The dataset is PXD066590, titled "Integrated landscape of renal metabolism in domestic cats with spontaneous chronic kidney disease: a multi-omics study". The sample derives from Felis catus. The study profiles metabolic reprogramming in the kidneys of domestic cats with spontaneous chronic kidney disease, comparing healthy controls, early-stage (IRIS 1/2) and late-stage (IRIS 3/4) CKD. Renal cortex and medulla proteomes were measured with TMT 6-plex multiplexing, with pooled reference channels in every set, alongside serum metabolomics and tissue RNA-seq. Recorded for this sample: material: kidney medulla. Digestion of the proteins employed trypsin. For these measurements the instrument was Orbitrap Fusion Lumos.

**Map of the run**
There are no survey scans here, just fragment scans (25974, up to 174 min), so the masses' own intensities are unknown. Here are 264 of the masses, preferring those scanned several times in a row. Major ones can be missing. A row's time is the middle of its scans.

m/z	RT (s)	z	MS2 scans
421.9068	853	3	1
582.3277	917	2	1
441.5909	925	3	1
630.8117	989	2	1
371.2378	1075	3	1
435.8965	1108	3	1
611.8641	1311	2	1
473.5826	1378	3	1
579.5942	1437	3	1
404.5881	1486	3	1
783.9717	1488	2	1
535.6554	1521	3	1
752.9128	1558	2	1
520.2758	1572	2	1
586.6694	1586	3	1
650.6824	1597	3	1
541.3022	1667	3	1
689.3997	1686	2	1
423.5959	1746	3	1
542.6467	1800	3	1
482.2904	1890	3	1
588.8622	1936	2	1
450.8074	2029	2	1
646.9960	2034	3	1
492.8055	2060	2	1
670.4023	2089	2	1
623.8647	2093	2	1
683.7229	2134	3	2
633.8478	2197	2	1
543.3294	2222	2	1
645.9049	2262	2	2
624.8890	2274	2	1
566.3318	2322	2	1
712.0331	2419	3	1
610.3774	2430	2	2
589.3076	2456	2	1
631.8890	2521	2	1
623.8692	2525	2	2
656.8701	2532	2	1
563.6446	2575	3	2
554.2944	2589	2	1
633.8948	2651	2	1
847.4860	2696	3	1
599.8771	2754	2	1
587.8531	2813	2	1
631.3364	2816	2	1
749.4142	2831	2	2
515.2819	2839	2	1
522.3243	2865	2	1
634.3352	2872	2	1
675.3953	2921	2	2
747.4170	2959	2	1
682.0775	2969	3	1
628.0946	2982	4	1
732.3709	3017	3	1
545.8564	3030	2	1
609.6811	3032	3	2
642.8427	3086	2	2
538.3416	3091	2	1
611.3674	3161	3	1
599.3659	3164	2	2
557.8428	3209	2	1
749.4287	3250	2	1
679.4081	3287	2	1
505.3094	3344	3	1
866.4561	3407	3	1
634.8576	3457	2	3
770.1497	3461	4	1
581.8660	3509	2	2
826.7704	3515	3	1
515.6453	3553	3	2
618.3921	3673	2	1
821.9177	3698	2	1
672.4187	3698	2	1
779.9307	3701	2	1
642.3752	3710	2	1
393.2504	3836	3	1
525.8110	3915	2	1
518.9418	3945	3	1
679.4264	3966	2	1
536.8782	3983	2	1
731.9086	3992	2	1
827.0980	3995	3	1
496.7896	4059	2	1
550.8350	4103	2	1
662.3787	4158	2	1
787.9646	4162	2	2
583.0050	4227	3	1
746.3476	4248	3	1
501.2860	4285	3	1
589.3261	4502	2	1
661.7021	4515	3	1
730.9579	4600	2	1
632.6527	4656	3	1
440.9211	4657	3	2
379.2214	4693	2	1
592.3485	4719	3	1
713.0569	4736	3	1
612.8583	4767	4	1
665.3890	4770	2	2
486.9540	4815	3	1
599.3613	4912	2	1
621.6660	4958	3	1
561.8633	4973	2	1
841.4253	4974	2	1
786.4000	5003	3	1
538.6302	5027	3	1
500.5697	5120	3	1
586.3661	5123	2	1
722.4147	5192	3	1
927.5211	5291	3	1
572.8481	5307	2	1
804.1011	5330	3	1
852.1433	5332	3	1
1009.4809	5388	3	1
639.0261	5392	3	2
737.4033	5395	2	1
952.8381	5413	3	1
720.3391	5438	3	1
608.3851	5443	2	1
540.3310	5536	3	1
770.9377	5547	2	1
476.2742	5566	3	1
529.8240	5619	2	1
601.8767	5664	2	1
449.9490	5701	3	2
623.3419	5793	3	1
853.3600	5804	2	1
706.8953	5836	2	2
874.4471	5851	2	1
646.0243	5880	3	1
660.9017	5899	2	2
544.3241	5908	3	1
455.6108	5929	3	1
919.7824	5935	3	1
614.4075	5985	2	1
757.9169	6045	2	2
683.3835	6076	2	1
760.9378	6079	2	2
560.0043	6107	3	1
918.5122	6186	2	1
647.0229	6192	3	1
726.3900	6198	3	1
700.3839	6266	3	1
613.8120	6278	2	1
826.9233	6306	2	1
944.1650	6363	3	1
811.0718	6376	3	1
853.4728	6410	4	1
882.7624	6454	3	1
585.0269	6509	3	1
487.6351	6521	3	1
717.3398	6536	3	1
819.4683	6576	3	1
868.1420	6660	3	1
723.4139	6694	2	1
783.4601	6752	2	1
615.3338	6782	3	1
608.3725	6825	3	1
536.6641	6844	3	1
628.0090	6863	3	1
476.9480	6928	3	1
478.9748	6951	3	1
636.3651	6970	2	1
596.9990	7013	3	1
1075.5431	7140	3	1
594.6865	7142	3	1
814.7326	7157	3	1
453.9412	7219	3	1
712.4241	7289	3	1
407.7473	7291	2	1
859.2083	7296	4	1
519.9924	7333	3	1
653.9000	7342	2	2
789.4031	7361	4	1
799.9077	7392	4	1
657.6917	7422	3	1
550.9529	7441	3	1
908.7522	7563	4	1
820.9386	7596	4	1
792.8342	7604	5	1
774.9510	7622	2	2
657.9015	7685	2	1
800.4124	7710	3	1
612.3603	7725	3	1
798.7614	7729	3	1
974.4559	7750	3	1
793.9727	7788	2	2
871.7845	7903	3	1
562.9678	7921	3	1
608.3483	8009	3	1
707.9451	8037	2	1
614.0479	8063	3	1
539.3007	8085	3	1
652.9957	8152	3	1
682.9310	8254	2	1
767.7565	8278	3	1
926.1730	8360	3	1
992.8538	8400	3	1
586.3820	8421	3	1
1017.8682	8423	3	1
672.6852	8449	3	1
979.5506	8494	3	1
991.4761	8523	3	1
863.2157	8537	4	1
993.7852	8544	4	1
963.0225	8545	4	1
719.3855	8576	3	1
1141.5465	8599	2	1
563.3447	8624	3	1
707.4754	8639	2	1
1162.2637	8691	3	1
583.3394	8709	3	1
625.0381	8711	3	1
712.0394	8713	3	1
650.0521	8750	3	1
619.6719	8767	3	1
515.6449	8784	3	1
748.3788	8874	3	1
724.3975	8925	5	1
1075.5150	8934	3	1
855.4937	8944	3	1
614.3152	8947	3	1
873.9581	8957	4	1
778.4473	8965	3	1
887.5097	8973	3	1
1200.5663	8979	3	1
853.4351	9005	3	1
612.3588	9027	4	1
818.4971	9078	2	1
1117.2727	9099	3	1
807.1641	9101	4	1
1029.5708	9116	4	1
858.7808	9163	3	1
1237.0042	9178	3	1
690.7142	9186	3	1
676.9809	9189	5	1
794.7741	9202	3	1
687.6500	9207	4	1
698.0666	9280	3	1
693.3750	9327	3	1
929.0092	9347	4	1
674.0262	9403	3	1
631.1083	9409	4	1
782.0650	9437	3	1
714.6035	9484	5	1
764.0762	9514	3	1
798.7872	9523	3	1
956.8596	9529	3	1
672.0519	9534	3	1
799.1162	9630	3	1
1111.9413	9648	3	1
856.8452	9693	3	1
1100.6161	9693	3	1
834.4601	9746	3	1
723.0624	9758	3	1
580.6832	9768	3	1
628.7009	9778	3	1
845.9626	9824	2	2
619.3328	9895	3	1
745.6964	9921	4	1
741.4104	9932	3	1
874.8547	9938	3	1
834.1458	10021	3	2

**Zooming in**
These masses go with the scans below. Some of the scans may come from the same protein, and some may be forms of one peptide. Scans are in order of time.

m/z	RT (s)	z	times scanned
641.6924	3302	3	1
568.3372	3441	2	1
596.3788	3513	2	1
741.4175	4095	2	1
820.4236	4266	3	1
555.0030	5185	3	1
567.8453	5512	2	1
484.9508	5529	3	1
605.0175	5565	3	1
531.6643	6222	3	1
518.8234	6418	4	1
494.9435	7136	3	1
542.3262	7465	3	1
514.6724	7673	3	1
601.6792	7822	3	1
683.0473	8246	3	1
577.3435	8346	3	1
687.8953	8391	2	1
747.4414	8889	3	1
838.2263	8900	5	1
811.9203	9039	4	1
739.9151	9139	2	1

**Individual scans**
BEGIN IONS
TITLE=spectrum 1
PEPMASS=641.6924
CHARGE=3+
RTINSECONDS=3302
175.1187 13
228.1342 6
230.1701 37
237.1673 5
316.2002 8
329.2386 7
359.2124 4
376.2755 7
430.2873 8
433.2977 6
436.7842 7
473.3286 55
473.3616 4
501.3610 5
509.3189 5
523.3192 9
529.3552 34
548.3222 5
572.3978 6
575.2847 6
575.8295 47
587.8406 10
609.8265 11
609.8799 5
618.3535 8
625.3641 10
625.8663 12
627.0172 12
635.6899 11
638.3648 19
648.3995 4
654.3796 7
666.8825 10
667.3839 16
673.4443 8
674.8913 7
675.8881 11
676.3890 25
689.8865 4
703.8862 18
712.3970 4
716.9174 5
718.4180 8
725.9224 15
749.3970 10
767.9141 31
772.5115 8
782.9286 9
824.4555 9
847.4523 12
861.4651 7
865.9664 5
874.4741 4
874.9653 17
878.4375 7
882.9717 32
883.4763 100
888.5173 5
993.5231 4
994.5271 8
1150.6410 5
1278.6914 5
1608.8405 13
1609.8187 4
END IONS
Peptide matches: {"[TMT6plex]-EESIK[TMT6plex]ETMQITR": "99%"}
From: Dehydrogenase/reductase SDR family member 4 (LOC101098145, A0ABI7ZW35)
Fragment assignments:
- 175.12: y1
- 749.40: y6
- 878.44: y7
- 618.35: y8++
- 674.89: y9++
- 718.42: y10++
- 782.93: y11++
- 359.21: b1
- 575.28: b3
- 523.32: b5++
- 587.84: b6++
- 638.36: b7++
- 703.89: b8++
- 767.91: b9++
- 824.46: b10++
- 865.97: b11-H2O++
- 635.69: precursor-H2O+++
- 230.17: intact tag

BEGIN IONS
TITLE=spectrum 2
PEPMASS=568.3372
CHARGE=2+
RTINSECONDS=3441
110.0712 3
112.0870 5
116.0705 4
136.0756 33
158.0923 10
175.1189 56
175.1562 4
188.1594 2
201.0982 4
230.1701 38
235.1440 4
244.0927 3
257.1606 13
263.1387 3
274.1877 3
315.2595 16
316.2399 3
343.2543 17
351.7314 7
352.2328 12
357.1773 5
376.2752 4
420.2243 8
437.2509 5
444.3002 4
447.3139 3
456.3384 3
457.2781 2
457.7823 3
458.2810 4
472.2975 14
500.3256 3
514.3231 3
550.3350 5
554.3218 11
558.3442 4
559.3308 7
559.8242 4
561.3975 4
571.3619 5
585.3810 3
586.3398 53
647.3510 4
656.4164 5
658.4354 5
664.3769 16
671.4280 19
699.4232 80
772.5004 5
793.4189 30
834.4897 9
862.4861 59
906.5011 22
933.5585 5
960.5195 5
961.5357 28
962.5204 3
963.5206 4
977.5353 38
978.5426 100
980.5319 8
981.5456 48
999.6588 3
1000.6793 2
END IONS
Peptide matches: {"[TMT6plex]-IENIYVR": "99%"}
From: Long-chain-fatty-acid--CoA ligase (ACSL1, A0ABI7X0R7)
Fragment assignments:
- 175.12: y1
- 274.19: y2
- 437.25: y3
- 550.34: y4
- 664.38: y5
- 793.42: y6
- 343.25: b1
- 472.30: b2
- 586.34: b3
- 699.42: b4
- 862.49: b5
- 158.09: y1-NH3
- 257.16: y2-NH3
- 420.22: y3-NH3
- 647.35: y5-NH3
- 315.26: a1
- 444.30: a2
- 558.34: a3
- 671.43: a4
- 834.49: a5
- 559.33: precursor-H2O++
- 559.82: precursor-NH3++
- 235.14: internal YV-CO
- 244.09: internal EN
- 263.14: internal YV
- 357.18: internal ENI
- 112.09: imm. R-NH3
- 136.08: imm. Y
- 230.17: intact tag

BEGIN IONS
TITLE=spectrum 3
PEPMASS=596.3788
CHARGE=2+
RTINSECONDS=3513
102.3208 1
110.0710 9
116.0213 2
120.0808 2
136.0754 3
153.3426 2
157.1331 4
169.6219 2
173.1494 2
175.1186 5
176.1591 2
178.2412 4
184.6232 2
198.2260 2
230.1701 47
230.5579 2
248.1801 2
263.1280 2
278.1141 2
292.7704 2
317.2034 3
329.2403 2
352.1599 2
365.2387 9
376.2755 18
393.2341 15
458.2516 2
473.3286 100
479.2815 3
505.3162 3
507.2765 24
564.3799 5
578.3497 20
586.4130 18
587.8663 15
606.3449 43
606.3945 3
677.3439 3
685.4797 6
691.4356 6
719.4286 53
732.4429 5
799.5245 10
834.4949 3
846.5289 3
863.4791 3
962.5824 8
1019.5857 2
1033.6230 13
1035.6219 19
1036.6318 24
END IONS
Peptide matches: no peptide assigned

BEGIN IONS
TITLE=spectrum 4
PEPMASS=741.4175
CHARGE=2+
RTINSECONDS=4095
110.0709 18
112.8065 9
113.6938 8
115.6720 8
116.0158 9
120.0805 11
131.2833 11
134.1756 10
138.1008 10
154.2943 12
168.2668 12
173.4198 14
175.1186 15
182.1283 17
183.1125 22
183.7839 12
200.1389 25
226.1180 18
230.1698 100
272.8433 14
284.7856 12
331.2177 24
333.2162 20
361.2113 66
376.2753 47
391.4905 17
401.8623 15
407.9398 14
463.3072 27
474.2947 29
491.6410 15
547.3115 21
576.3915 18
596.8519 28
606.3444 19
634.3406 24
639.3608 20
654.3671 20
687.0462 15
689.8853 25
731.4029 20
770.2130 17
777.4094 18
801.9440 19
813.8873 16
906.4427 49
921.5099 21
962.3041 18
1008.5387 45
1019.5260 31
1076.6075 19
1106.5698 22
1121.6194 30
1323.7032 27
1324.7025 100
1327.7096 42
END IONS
Peptide matches: {"[TMT6plex]-MLSSEELSK[TMT6plex]": "99%"}
From: Eukaryotic translation initiation factor 4 gamma 1 (EIF4G1, A0ABI7YJP0)
Fragment assignments:
- 376.28: y1
- 463.31: y2
- 576.39: y3
- 921.51: y6
- 1008.54: y7
- 1121.62: y8
- 361.21: b1
- 474.29: b2
- 906.44: b6
- 1019.53: b7
- 333.22: a1
- 230.17: intact tag

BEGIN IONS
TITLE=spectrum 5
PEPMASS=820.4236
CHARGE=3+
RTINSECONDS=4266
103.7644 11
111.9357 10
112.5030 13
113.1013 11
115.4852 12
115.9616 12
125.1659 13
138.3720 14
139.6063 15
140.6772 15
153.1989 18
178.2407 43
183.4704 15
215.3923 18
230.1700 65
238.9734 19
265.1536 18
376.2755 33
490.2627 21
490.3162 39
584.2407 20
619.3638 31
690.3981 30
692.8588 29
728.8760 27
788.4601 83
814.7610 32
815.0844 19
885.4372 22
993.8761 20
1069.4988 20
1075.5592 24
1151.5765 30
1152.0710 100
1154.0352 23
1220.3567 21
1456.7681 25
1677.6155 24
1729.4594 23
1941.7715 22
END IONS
Peptide matches: not identified

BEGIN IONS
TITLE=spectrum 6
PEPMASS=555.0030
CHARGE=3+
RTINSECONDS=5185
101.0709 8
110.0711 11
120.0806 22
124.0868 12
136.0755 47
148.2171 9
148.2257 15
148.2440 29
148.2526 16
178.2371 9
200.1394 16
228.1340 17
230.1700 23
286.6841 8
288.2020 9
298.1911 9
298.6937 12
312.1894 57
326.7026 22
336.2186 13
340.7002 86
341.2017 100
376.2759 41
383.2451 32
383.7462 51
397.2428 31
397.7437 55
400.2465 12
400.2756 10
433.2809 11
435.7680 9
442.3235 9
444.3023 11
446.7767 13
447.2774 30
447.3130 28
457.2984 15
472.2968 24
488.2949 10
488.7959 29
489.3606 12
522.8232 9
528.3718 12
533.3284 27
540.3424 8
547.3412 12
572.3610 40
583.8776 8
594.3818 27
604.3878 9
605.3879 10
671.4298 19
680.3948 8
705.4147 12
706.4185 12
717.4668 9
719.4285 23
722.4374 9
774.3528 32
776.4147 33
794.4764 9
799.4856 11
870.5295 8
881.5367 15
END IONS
Peptide matches: {"[TMT6plex]-TLQVQAAQFAK[TMT6plex]": "99%"}
From: Biogenesis of lysosome-related organelles complex 1 subunit 1 (A0ABI7ZDP3)
Fragment assignments:
- 376.28: y1
- 447.31: y2
- 594.38: y3
- 722.44: y4
- 397.24: y5++
- 444.30: b2
- 572.36: b3
- 671.43: b4
- 799.49: b5
- 870.53: b6
- 705.41: y4-NH3
- 101.07: imm. Q
- 120.08: imm. F
- 230.17: intact tag

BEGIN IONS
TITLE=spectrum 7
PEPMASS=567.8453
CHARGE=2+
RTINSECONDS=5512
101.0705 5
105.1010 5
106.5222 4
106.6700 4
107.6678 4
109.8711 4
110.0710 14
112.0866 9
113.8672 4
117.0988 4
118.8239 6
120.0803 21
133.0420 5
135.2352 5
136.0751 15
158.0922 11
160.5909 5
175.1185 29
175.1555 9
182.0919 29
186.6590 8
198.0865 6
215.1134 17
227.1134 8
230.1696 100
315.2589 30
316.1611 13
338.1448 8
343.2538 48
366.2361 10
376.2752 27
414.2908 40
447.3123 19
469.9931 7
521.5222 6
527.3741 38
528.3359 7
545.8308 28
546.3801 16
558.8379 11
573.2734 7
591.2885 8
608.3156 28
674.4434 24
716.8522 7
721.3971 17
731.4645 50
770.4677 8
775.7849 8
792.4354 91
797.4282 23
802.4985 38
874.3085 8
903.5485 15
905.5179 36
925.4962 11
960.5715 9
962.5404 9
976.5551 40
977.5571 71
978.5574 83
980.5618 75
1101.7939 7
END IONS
Peptide matches: {"[TMT6plex]-IAIFGATGR": "99%"}
From: NAD(P)-binding domain-containing protein (BLVRB, A0ABI8AMI3)
Fragment assignments:
- 175.12: y1
- 608.32: y6
- 721.40: y7
- 792.44: y8
- 343.25: b1
- 414.29: b2
- 527.37: b3
- 674.44: b4
- 731.46: b5
- 802.50: b6
- 903.55: b7
- 960.57: b8
- 158.09: y1-NH3
- 215.11: y2-NH3
- 316.16: y3-NH3
- 591.29: y6-NH3
- 315.26: a1
- 558.84: precursor-H2O++
- 112.09: imm. R-NH3
- 120.08: imm. F
- 230.17: intact tag

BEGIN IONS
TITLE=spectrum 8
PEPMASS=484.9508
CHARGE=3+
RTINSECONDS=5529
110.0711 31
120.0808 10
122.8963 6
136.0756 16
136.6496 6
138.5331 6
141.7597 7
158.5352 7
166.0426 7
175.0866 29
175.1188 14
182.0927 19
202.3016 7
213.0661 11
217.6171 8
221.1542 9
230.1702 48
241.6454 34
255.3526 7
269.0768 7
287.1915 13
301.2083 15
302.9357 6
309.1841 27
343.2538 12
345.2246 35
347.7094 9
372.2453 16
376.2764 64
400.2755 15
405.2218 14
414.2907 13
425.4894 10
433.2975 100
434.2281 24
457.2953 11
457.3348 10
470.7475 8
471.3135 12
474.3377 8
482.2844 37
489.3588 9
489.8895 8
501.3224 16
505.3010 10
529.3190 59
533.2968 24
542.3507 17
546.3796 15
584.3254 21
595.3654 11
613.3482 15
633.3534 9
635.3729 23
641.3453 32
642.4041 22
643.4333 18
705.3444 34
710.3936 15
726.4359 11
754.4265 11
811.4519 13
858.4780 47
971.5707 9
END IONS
Peptide matches: {"[TMT6plex]-LGELTDLHGLR": "99%"}
From: Unc-13 homolog D (UNC13D, A0ABI8AF87)
Fragment assignments:
- 175.12: y1
- 345.22: y3
- 482.28: y4
- 241.65: y4++
- 595.37: y5
- 710.39: y6
- 343.25: b1
- 400.28: b2
- 529.32: b3
- 642.40: b4
- 858.48: b6
- 971.57: b7
- 501.32: a3
- 110.07: imm. H
- 230.17: intact tag

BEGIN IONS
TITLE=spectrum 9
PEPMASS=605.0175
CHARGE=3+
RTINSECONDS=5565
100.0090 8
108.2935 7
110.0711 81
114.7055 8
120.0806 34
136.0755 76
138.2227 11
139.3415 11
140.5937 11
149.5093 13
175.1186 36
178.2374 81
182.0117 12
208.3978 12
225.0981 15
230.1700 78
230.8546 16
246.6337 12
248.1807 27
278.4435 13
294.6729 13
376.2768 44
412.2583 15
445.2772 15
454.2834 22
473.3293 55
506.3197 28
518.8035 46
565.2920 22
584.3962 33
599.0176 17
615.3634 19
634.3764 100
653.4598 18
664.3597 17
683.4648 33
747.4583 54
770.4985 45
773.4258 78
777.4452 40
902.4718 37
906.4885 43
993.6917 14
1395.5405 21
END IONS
Peptide matches: {"[TMT6plex]-VIAAVSHELVTSTTR": "99%"}
From: Huntingtin (HTT, A0ABI7ZN57)
Fragment assignments:
- 175.12: y1
- 565.29: y5
- 664.36: y6
- 777.45: y7
- 906.49: y8
- 584.40: b4
- 683.46: b5
- 770.50: b6
- 454.28: b7++
- 518.80: b8++
- 445.28: b7-H2O++
- 599.02: precursor-H2O+++
- 110.07: imm. H
- 230.17: intact tag

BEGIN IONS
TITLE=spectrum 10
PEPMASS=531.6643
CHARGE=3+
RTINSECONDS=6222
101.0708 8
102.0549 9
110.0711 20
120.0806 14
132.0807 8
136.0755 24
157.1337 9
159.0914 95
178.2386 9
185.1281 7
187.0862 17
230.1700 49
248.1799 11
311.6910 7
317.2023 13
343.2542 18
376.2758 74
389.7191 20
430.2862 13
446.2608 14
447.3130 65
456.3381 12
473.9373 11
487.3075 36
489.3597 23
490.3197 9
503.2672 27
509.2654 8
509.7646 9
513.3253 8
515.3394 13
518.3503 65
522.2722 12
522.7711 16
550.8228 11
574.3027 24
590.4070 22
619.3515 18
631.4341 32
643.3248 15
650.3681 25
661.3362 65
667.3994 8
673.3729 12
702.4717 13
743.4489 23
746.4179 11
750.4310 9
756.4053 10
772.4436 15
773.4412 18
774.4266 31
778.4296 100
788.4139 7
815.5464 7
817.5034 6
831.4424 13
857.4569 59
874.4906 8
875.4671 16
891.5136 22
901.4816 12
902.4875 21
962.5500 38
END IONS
Peptide matches: {"[TMT6plex]-VGTYQLAIAAK[TMT6plex]": "99%"}
From: Methylthioribose-1-phosphate isomerase (MRI1, A0ABI8AST3)
Fragment assignments:
- 376.28: y1
- 447.31: y2
- 518.35: y3
- 631.43: y4
- 702.47: y5
- 487.31: b3
- 650.37: b4
- 778.43: b5
- 891.51: b6
- 962.55: b7
- 430.29: y2-NH3
- 874.49: b6-NH3
- 750.43: a5
- 101.07: imm. Q
- 136.08: imm. Y
- 230.17: intact tag

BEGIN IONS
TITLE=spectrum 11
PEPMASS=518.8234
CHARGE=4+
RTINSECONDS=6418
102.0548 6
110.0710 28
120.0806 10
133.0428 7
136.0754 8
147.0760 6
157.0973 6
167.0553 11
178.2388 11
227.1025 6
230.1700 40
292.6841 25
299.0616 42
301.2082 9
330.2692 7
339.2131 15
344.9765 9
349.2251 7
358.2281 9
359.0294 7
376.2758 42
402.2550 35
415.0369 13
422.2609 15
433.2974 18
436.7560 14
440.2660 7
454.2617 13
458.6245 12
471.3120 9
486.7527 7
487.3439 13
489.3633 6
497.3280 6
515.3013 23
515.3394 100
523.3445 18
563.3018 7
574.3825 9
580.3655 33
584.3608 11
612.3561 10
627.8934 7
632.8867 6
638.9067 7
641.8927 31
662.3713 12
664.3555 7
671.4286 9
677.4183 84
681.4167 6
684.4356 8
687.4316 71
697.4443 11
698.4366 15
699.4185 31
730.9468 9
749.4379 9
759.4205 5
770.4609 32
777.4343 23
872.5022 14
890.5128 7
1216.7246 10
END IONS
Peptide matches: {"[TMT6plex]-ATLPSPEK[TMT6plex]LPGFK[TMT6plex]": "99%"}
From: Ubiquitin-like modifier-activating enzyme 1 (UBA1, A0ABI7WAR7)
Fragment assignments:
- 376.28: y1
- 523.34: y2
- 580.37: y3
- 677.42: y4
- 339.21: y4++
- 574.38: y6++
- 638.91: y7++
- 687.43: y8++
- 458.62: y8+++
- 730.95: y9++
- 301.21: b1
- 402.26: b2
- 515.34: b3
- 699.42: b5
- 641.89: b8++
- 698.44: b9++
- 497.33: b3-H2O
- 681.42: b5-H2O
- 632.89: b8-H2O++
- 487.34: a3
- 671.43: a5
- 227.10: internal PE
- 584.36: internal PEK[TMT6plex]
- 697.44: internal PEK[TMT6plex]L
- 102.05: imm. E
- 120.08: imm. F
- 230.17: intact tag

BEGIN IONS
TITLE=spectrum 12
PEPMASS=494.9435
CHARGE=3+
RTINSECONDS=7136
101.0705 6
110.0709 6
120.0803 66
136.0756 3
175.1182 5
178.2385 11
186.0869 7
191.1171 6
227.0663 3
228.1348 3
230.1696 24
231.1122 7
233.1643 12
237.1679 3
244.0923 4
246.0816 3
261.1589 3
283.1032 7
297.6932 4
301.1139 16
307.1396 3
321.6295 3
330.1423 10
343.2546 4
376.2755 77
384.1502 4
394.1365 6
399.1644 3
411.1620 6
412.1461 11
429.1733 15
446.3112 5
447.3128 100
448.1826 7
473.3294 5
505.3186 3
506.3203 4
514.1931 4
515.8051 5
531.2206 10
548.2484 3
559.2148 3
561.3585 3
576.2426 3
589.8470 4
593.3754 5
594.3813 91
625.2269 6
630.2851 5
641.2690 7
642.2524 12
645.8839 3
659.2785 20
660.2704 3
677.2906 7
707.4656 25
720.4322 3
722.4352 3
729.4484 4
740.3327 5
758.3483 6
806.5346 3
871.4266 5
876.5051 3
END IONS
Peptide matches: {"QDGQFTVLFAK[TMT6plex]": "99%"}
From: Alpha-2-HS-glycoprotein (AHSG, A0ABI7YYG7)
Fragment assignments:
- 376.28: y1
- 447.31: y2
- 594.38: y3
- 297.69: y3++
- 707.47: y4
- 806.53: y5
- 244.09: b2
- 301.11: b3
- 429.17: b4
- 576.24: b5
- 677.29: b6
- 227.07: b2-NH3
- 283.10: b3-H2O
- 411.16: b4-H2O
- 412.15: b4-NH3
- 559.21: b5-NH3
- 659.28: b6-H2O
- 758.35: b7-H2O
- 871.43: b8-H2O
- 101.07: a1
- 548.25: a5
- 186.09: internal GQ
- 233.16: internal LF-CO
- 261.16: internal LF
- 448.18: internal DGQF
- 120.08: imm. F
- 230.17: intact tag

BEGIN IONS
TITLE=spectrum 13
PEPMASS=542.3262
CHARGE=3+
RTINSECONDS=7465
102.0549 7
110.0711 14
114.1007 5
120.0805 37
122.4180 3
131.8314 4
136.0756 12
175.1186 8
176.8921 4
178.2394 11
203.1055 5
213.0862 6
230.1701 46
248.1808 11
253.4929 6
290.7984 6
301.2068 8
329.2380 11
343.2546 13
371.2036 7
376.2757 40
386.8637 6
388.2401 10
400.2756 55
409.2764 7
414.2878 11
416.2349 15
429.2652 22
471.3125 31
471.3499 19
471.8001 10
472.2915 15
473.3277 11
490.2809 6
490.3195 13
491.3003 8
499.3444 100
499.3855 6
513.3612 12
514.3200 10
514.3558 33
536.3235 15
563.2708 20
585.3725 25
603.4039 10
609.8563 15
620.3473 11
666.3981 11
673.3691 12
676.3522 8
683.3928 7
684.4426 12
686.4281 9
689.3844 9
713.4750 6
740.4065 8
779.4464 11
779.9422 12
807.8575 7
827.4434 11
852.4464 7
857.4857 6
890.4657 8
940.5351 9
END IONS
Peptide matches: {"[TMT6plex]-LQPDGSLVISPLR as its M+1 isotope": "99%"}
From: Papilin, proteoglycan like sulfated glycoprotein (PAPLN, A0ABI7ZKJ8)
Fragment assignments:
- 175.12: y1
- 472.29: y4
- 585.37: y5
- 684.44: y6
- 343.25: b1
- 471.31: b2
- 683.39: b4
- 740.41: b5
- 827.44: b6
- 940.54: b7
- 536.32: precursor-NH3+++
- 230.17: intact tag

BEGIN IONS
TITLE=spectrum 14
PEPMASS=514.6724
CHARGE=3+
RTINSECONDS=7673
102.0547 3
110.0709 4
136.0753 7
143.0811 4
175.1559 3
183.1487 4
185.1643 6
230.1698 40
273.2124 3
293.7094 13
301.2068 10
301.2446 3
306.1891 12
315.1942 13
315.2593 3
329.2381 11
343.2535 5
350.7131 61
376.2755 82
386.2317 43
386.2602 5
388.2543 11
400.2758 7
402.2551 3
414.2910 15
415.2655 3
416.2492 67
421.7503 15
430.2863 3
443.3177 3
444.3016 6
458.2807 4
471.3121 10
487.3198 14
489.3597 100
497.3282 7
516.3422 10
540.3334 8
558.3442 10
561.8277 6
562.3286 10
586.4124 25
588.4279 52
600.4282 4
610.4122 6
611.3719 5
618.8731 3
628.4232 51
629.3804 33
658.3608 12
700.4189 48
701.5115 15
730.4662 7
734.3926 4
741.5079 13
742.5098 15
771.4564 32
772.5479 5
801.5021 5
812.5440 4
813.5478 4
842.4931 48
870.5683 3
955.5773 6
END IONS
Peptide matches: {"[TMT6plex]-ALTLIAGSPLK[TMT6plex]": "99%"}
From: TATA-binding protein interacting (TIP20) domain-containing protein (CAND1, A0ABI7XIP5)
Fragment assignments:
- 376.28: y1
- 489.36: y2
- 586.41: y3
- 293.71: y3++
- 730.47: y5
- 801.50: y6
- 301.21: b1
- 414.29: b2
- 628.42: b4
- 741.51: b5
- 812.54: b6
- 497.33: b3-H2O
- 610.41: b4-H2O
- 273.21: a1
- 600.43: a4
- 230.17: intact tag
- 813.55: b6 iso1

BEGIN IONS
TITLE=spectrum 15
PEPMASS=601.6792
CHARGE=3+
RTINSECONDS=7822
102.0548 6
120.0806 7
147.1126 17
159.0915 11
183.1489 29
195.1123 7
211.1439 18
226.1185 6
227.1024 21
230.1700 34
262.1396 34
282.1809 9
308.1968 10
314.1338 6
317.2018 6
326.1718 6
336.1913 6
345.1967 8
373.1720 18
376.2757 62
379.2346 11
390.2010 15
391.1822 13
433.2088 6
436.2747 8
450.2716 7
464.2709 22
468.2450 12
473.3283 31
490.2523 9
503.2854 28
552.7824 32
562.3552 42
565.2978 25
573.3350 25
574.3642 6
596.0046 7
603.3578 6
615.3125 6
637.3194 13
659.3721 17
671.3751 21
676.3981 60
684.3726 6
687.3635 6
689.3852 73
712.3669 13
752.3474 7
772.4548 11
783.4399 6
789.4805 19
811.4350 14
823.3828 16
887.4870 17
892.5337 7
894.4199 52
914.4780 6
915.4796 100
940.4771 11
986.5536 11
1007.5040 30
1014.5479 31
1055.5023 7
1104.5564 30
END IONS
Peptide matches: unknown

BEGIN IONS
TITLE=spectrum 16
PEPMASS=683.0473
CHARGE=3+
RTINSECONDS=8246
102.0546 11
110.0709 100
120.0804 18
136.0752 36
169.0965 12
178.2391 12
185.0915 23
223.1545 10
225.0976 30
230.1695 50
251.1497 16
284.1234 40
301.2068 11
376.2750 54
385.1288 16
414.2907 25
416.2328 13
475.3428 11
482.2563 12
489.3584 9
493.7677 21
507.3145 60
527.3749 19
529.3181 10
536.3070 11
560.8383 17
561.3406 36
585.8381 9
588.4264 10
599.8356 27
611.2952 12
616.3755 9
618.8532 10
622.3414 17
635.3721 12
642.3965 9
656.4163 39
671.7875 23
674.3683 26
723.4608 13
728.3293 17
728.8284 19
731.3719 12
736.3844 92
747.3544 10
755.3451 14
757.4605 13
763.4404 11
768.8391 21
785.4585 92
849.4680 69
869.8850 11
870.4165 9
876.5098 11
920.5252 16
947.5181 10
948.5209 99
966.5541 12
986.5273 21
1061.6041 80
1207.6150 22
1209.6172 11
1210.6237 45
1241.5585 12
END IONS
Peptide matches: {"[TMT6plex]-AIIEEYLHLNDMK[TMT6plex]": "99%"}
From: Eukaryotic translation initiation factor 4 gamma 1 (EIF4G1, A0ABI7YJP0)
Fragment assignments:
- 376.28: y1
- 507.31: y2
- 622.34: y3
- 736.38: y4
- 849.47: y5
- 986.53: y6
- 493.77: y6++
- 301.21: b1
- 414.29: b2
- 527.37: b3
- 656.42: b4
- 785.46: b5
- 948.52: b6
- 1061.60: b7
- 599.84: b8++
- 416.23: y5-H2O++
- 757.46: a5
- 920.53: a6
- 223.15: internal LH-CO
- 251.15: internal LH
- 102.05: imm. E
- 110.07: imm. H
- 136.08: imm. Y
- 230.17: intact tag

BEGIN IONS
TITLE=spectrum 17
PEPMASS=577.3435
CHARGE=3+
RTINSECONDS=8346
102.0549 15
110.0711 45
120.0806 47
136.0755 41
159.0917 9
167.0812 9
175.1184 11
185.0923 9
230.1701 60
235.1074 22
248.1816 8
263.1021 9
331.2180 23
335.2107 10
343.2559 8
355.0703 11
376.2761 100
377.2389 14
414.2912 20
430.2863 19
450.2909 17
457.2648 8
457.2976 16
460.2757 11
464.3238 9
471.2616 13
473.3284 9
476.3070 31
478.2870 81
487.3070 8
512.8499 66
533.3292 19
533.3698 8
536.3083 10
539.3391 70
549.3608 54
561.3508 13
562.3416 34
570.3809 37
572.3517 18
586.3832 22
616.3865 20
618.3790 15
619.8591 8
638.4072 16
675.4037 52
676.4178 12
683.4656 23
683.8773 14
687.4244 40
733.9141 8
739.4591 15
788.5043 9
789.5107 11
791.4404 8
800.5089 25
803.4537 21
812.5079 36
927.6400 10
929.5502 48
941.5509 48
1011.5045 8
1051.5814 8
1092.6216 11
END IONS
Peptide matches: {"[TMT6plex]-TIATALEYVYK[TMT6plex]": "99%"}
From: Biogenesis of lysosome-related organelles complex 1 subunit 1 (A0ABI7ZDP3)
Fragment assignments:
- 376.28: y1
- 539.34: y2
- 638.41: y3
- 331.22: b1
- 616.39: b4
- 687.42: b5
- 800.51: b6
- 929.55: b7
- 1092.62: b8
- 102.05: imm. E
- 136.08: imm. Y
- 230.17: intact tag

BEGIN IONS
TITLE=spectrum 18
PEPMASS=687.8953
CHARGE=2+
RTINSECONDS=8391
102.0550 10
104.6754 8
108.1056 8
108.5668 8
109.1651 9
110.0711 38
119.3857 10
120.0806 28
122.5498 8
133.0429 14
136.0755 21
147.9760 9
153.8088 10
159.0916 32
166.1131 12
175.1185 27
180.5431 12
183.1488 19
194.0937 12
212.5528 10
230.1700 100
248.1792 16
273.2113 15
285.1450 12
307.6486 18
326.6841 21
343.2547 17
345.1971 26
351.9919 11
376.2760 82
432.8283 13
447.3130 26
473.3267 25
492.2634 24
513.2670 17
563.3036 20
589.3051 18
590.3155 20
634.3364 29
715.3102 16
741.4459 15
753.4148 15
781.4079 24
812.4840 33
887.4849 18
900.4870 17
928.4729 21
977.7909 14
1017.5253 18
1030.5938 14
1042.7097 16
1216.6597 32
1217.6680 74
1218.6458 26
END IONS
Peptide matches: {"[TMT6plex]-DFAAFFAK[TMT6plex]": "99%"}
From: Exocyst complex component Sec8 (EXOC4, A0ABI7WRG9)
Fragment assignments:
- 376.28: y1
- 447.31: y2
- 741.45: y4
- 812.48: y5
- 1030.59: y7
- 345.20: b1
- 492.26: b2
- 563.30: b3
- 634.34: b4
- 781.41: b5
- 928.47: b6
- 753.41: a5
- 900.49: a6
- 120.08: imm. F
- 230.17: intact tag

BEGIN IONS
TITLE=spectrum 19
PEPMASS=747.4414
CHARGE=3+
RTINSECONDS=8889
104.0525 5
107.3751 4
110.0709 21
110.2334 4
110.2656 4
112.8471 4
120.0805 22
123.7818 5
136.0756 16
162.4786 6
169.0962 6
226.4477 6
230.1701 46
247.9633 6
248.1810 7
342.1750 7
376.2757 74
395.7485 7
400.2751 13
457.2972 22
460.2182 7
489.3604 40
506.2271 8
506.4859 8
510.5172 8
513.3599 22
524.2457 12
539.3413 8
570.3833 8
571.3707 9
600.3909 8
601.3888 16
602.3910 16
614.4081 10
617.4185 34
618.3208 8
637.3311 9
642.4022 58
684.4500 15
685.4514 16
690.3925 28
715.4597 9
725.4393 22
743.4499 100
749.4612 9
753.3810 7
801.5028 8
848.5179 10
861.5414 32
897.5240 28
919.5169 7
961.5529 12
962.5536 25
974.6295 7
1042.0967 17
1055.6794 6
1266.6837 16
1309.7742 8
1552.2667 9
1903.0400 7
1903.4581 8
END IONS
Peptide matches: {"[TMT6plex]-GLLETPGPTGNILMQLK[TMT6plex]": "99%"}
From: Proline dehydrogenase (PRODH2, A0ABI7WY15)
Fragment assignments:
- 376.28: y1
- 489.36: y2
- 617.42: y3
- 861.54: y5
- 974.63: y6
- 400.28: b2
- 513.36: b3
- 642.40: b4
- 743.45: b5
- 897.52: b7
- 1266.68: b11
- 600.39: y3-NH3
- 725.44: b5-H2O
- 614.41: a4
- 715.46: a5
- 524.25: internal PGPTGN
- 104.05: imm. M
- 230.17: intact tag

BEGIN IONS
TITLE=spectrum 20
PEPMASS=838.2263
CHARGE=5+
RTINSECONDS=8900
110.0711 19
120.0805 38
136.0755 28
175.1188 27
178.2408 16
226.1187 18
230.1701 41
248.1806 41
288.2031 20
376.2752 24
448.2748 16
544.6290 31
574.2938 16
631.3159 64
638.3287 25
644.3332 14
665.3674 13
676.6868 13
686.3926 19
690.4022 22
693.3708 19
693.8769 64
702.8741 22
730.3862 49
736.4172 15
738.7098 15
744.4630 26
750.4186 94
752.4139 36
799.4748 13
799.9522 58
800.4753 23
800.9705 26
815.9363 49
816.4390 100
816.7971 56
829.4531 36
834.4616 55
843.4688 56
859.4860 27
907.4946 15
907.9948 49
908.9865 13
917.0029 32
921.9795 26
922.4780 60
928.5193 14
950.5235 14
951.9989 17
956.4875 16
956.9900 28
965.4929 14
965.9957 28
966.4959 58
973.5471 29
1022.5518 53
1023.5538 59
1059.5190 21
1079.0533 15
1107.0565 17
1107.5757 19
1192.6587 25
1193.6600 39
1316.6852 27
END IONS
Peptide matches: {"[TMT6plex]-IGK[TMT6plex]PDEC[Carbamidomethyl]AGIVSFLC[Carbamidomethyl]SEDASYITGETVVVGGGTPSR": "90%"}
From: a variant or close relative of Dehydrogenase/reductase SDR family member 4 (LOC101098145, A0ABI7ZW35)
Fragment assignments:
- 175.12: y1
- 574.29: y6
- 631.32: y7
- 730.39: y8
- 829.45: y9
- 928.52: y10
- 1316.69: y14
- 665.37: b8++
- 693.88: b9++
- 750.42: b10++
- 799.95: b11++
- 843.47: b12++
- 917.00: b13++
- 973.55: b14++
- 834.46: b12-H2O++
- 907.99: b13-H2O++
- 120.08: imm. F
- 136.08: imm. Y
- 230.17: intact tag

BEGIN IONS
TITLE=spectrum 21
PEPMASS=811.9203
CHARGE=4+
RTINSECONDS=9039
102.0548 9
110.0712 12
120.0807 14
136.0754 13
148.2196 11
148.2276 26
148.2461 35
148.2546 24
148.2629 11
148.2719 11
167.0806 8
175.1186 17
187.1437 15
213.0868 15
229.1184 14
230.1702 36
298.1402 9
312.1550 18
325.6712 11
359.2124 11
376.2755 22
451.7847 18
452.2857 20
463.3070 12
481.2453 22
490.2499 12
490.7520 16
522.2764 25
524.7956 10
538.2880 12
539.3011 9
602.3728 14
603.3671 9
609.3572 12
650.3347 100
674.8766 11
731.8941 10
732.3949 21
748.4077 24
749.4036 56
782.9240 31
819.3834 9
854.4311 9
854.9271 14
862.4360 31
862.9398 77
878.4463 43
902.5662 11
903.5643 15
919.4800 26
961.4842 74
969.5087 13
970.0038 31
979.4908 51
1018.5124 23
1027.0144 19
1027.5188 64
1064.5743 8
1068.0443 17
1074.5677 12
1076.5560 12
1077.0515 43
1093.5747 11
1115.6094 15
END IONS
Peptide matches: {"[TMT6plex]-EYQVETIVDTLC[Carbamidomethyl]TNMLSDK[TMT6plex]EQLR as its M+1 isotope": "75%", "[TMT6plex]-EYQVETIVDTLC[Carbamidomethyl]TN[Deamidated]MLSDK[TMT6plex]EQLR": "10%"}
A deamidated peptide is hard to tell from a heavier isotope of the unmodified one.
From: TATA-binding protein interacting (TIP20) domain-containing protein (CAND1, A0ABI7XIP5)
Fragment assignments (top candidate):
- 175.12: y1
- 902.57: y5
- 451.78: y5++
- 609.36: y8++
- 674.88: y9++
- 731.89: y10++
- 862.44: y12++
- 969.51: y14++
- 1027.01: y15++
- 1076.56: y16++
- 359.21: b1
- 522.28: b2
- 650.33: b3
- 749.40: b4
- 878.45: b5
- 979.49: b6
- 1018.51: y15-NH3++
- 1068.04: y16-NH3++
- 961.48: b6-H2O
- 1074.57: b7-H2O
- 229.12: internal VE
- 102.05: imm. E
- 136.08: imm. Y
- 230.17: intact tag
- 452.29: y5++ iso1
- 732.39: y10++ iso1
- 862.94: y12++ iso1
- 903.56: y5 iso1
- 970.00: y14++ iso1
- 1027.52: y15++ iso1
- 1077.05: y16++ iso1

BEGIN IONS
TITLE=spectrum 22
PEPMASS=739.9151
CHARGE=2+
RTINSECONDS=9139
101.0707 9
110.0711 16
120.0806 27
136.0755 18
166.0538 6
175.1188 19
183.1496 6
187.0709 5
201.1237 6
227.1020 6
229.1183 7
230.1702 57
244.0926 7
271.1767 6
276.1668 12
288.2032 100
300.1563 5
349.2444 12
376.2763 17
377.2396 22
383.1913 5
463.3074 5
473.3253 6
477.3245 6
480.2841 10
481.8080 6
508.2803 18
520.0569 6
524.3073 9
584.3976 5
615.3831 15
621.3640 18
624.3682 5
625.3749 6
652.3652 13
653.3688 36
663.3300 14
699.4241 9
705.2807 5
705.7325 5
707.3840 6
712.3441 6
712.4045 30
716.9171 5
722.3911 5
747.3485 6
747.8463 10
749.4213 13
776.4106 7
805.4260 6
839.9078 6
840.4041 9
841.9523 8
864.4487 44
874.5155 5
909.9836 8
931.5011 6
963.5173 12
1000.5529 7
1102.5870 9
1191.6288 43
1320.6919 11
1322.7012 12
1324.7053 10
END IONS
Peptide matches: {"[TMT6plex]-FMLQDVLDLR": "95%", "[TMT6plex]-FMLQDVIDLR": "5%"}
The I/L forms fit the peaks equally well.
From: Eukaryotic translation initiation factor 4 gamma 1 (EIF4G1, A0ABI7YJP0)
Fragment assignments (top candidate):
- 175.12: y1
- 288.20: y2
- 615.38: y5
- 1102.59: y9
- 377.24: b1
- 508.28: b2
- 621.36: b3
- 749.42: b4
- 864.45: b5
- 963.52: b6
- 1191.63: b8
- 271.18: y2-NH3
- 712.40: y6-H2O
- 349.24: a1
- 480.28: a2
- 201.12: internal LD-CO
- 229.12: internal LD
- 244.09: internal QD
- 101.07: imm. Q
- 120.08: imm. F
- 230.17: intact tag

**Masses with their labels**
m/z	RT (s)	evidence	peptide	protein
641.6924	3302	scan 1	[TMT6plex]-EESIK[TMT6plex]ETMQITR	Dehydrogenase/reductase SDR family member 4 (A0ABI7ZW35)
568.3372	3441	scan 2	[TMT6plex]-IENIYVR	ACSL1
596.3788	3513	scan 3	no label	-
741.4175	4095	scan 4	[TMT6plex]-MLSSEELSK[TMT6plex]	EIF4G1
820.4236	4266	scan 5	no label	-
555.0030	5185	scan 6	[TMT6plex]-TLQVQAAQFAK[TMT6plex]	Biogenesis of lysosome-related organelles complex 1 subunit 1 (A0ABI7ZDP3)
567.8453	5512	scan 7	[TMT6plex]-IAIFGATGR	BLVRB
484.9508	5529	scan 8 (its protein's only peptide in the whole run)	[TMT6plex]-LGELTDLHGLR	UNC13D (rests on one peptide)
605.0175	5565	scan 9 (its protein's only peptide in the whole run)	[TMT6plex]-VIAAVSHELVTSTTR	HTT (rests on one peptide)
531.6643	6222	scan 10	[TMT6plex]-VGTYQLAIAAK[TMT6plex]	MRI1
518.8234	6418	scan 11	[TMT6plex]-ATLPSPEK[TMT6plex]LPGFK[TMT6plex]	UBA1
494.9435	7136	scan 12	QDGQFTVLFAK[TMT6plex]	AHSG
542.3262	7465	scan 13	[TMT6plex]-LQPDGSLVISPLR as its M+1 isotope	PAPLN
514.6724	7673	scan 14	[TMT6plex]-ALTLIAGSPLK[TMT6plex]	CAND1
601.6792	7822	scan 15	no label	-
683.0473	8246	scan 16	[TMT6plex]-AIIEEYLHLNDMK[TMT6plex]	EIF4G1
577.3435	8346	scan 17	[TMT6plex]-TIATALEYVYK[TMT6plex]	Biogenesis of lysosome-related organelles complex 1 subunit 1 (A0ABI7ZDP3)
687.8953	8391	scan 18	[TMT6plex]-DFAAFFAK[TMT6plex]	EXOC4
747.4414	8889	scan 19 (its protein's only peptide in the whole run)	[TMT6plex]-GLLETPGPTGNILMQLK[TMT6plex]	PRODH2 (rests on one peptide)
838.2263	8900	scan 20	[TMT6plex]-IGK[TMT6plex]PDEC[Carbamidomethyl]AGIVSFLC[Carbamidomethyl]SEDASYITGETVVVGGGTPSR	a variant or close relative of Dehydrogenase/reductase SDR family member 4 (A0ABI7ZW35)
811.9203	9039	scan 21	[TMT6plex]-EYQVETIVDTLC[Carbamidomethyl]TNMLSDK[TMT6plex]EQLR as its M+1 isotope (uncertain)	CAND1
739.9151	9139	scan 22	[TMT6plex]-FMLQDVLDLR	EIF4G1

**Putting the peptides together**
- Scans 1 and 20: 2 peptides of Dehydrogenase/reductase SDR family member 4 (LOC101098145, A0ABI7ZW35) or of its close relatives.
- Scans 4, 16 and 22: 3 peptides of Eukaryotic translation initiation factor 4 gamma 1 (EIF4G1, A0ABI7YJP0). These scans cover residues 987-996, 1258-1270 and 1447-1455 of its 1610 residues.
- Scans 6 and 17: 2 peptides of Biogenesis of lysosome-related organelles complex 1 subunit 1 (A0ABI7ZDP3). These scans cover residues 90-100 and 135-145 of its 153 residues.
- Scans 14 and 21: 2 peptides of TATA-binding protein interacting (TIP20) domain-containing protein (CAND1, A0ABI7XIP5). These scans cover residues 81-103 and 631-641 of its 1230 residues.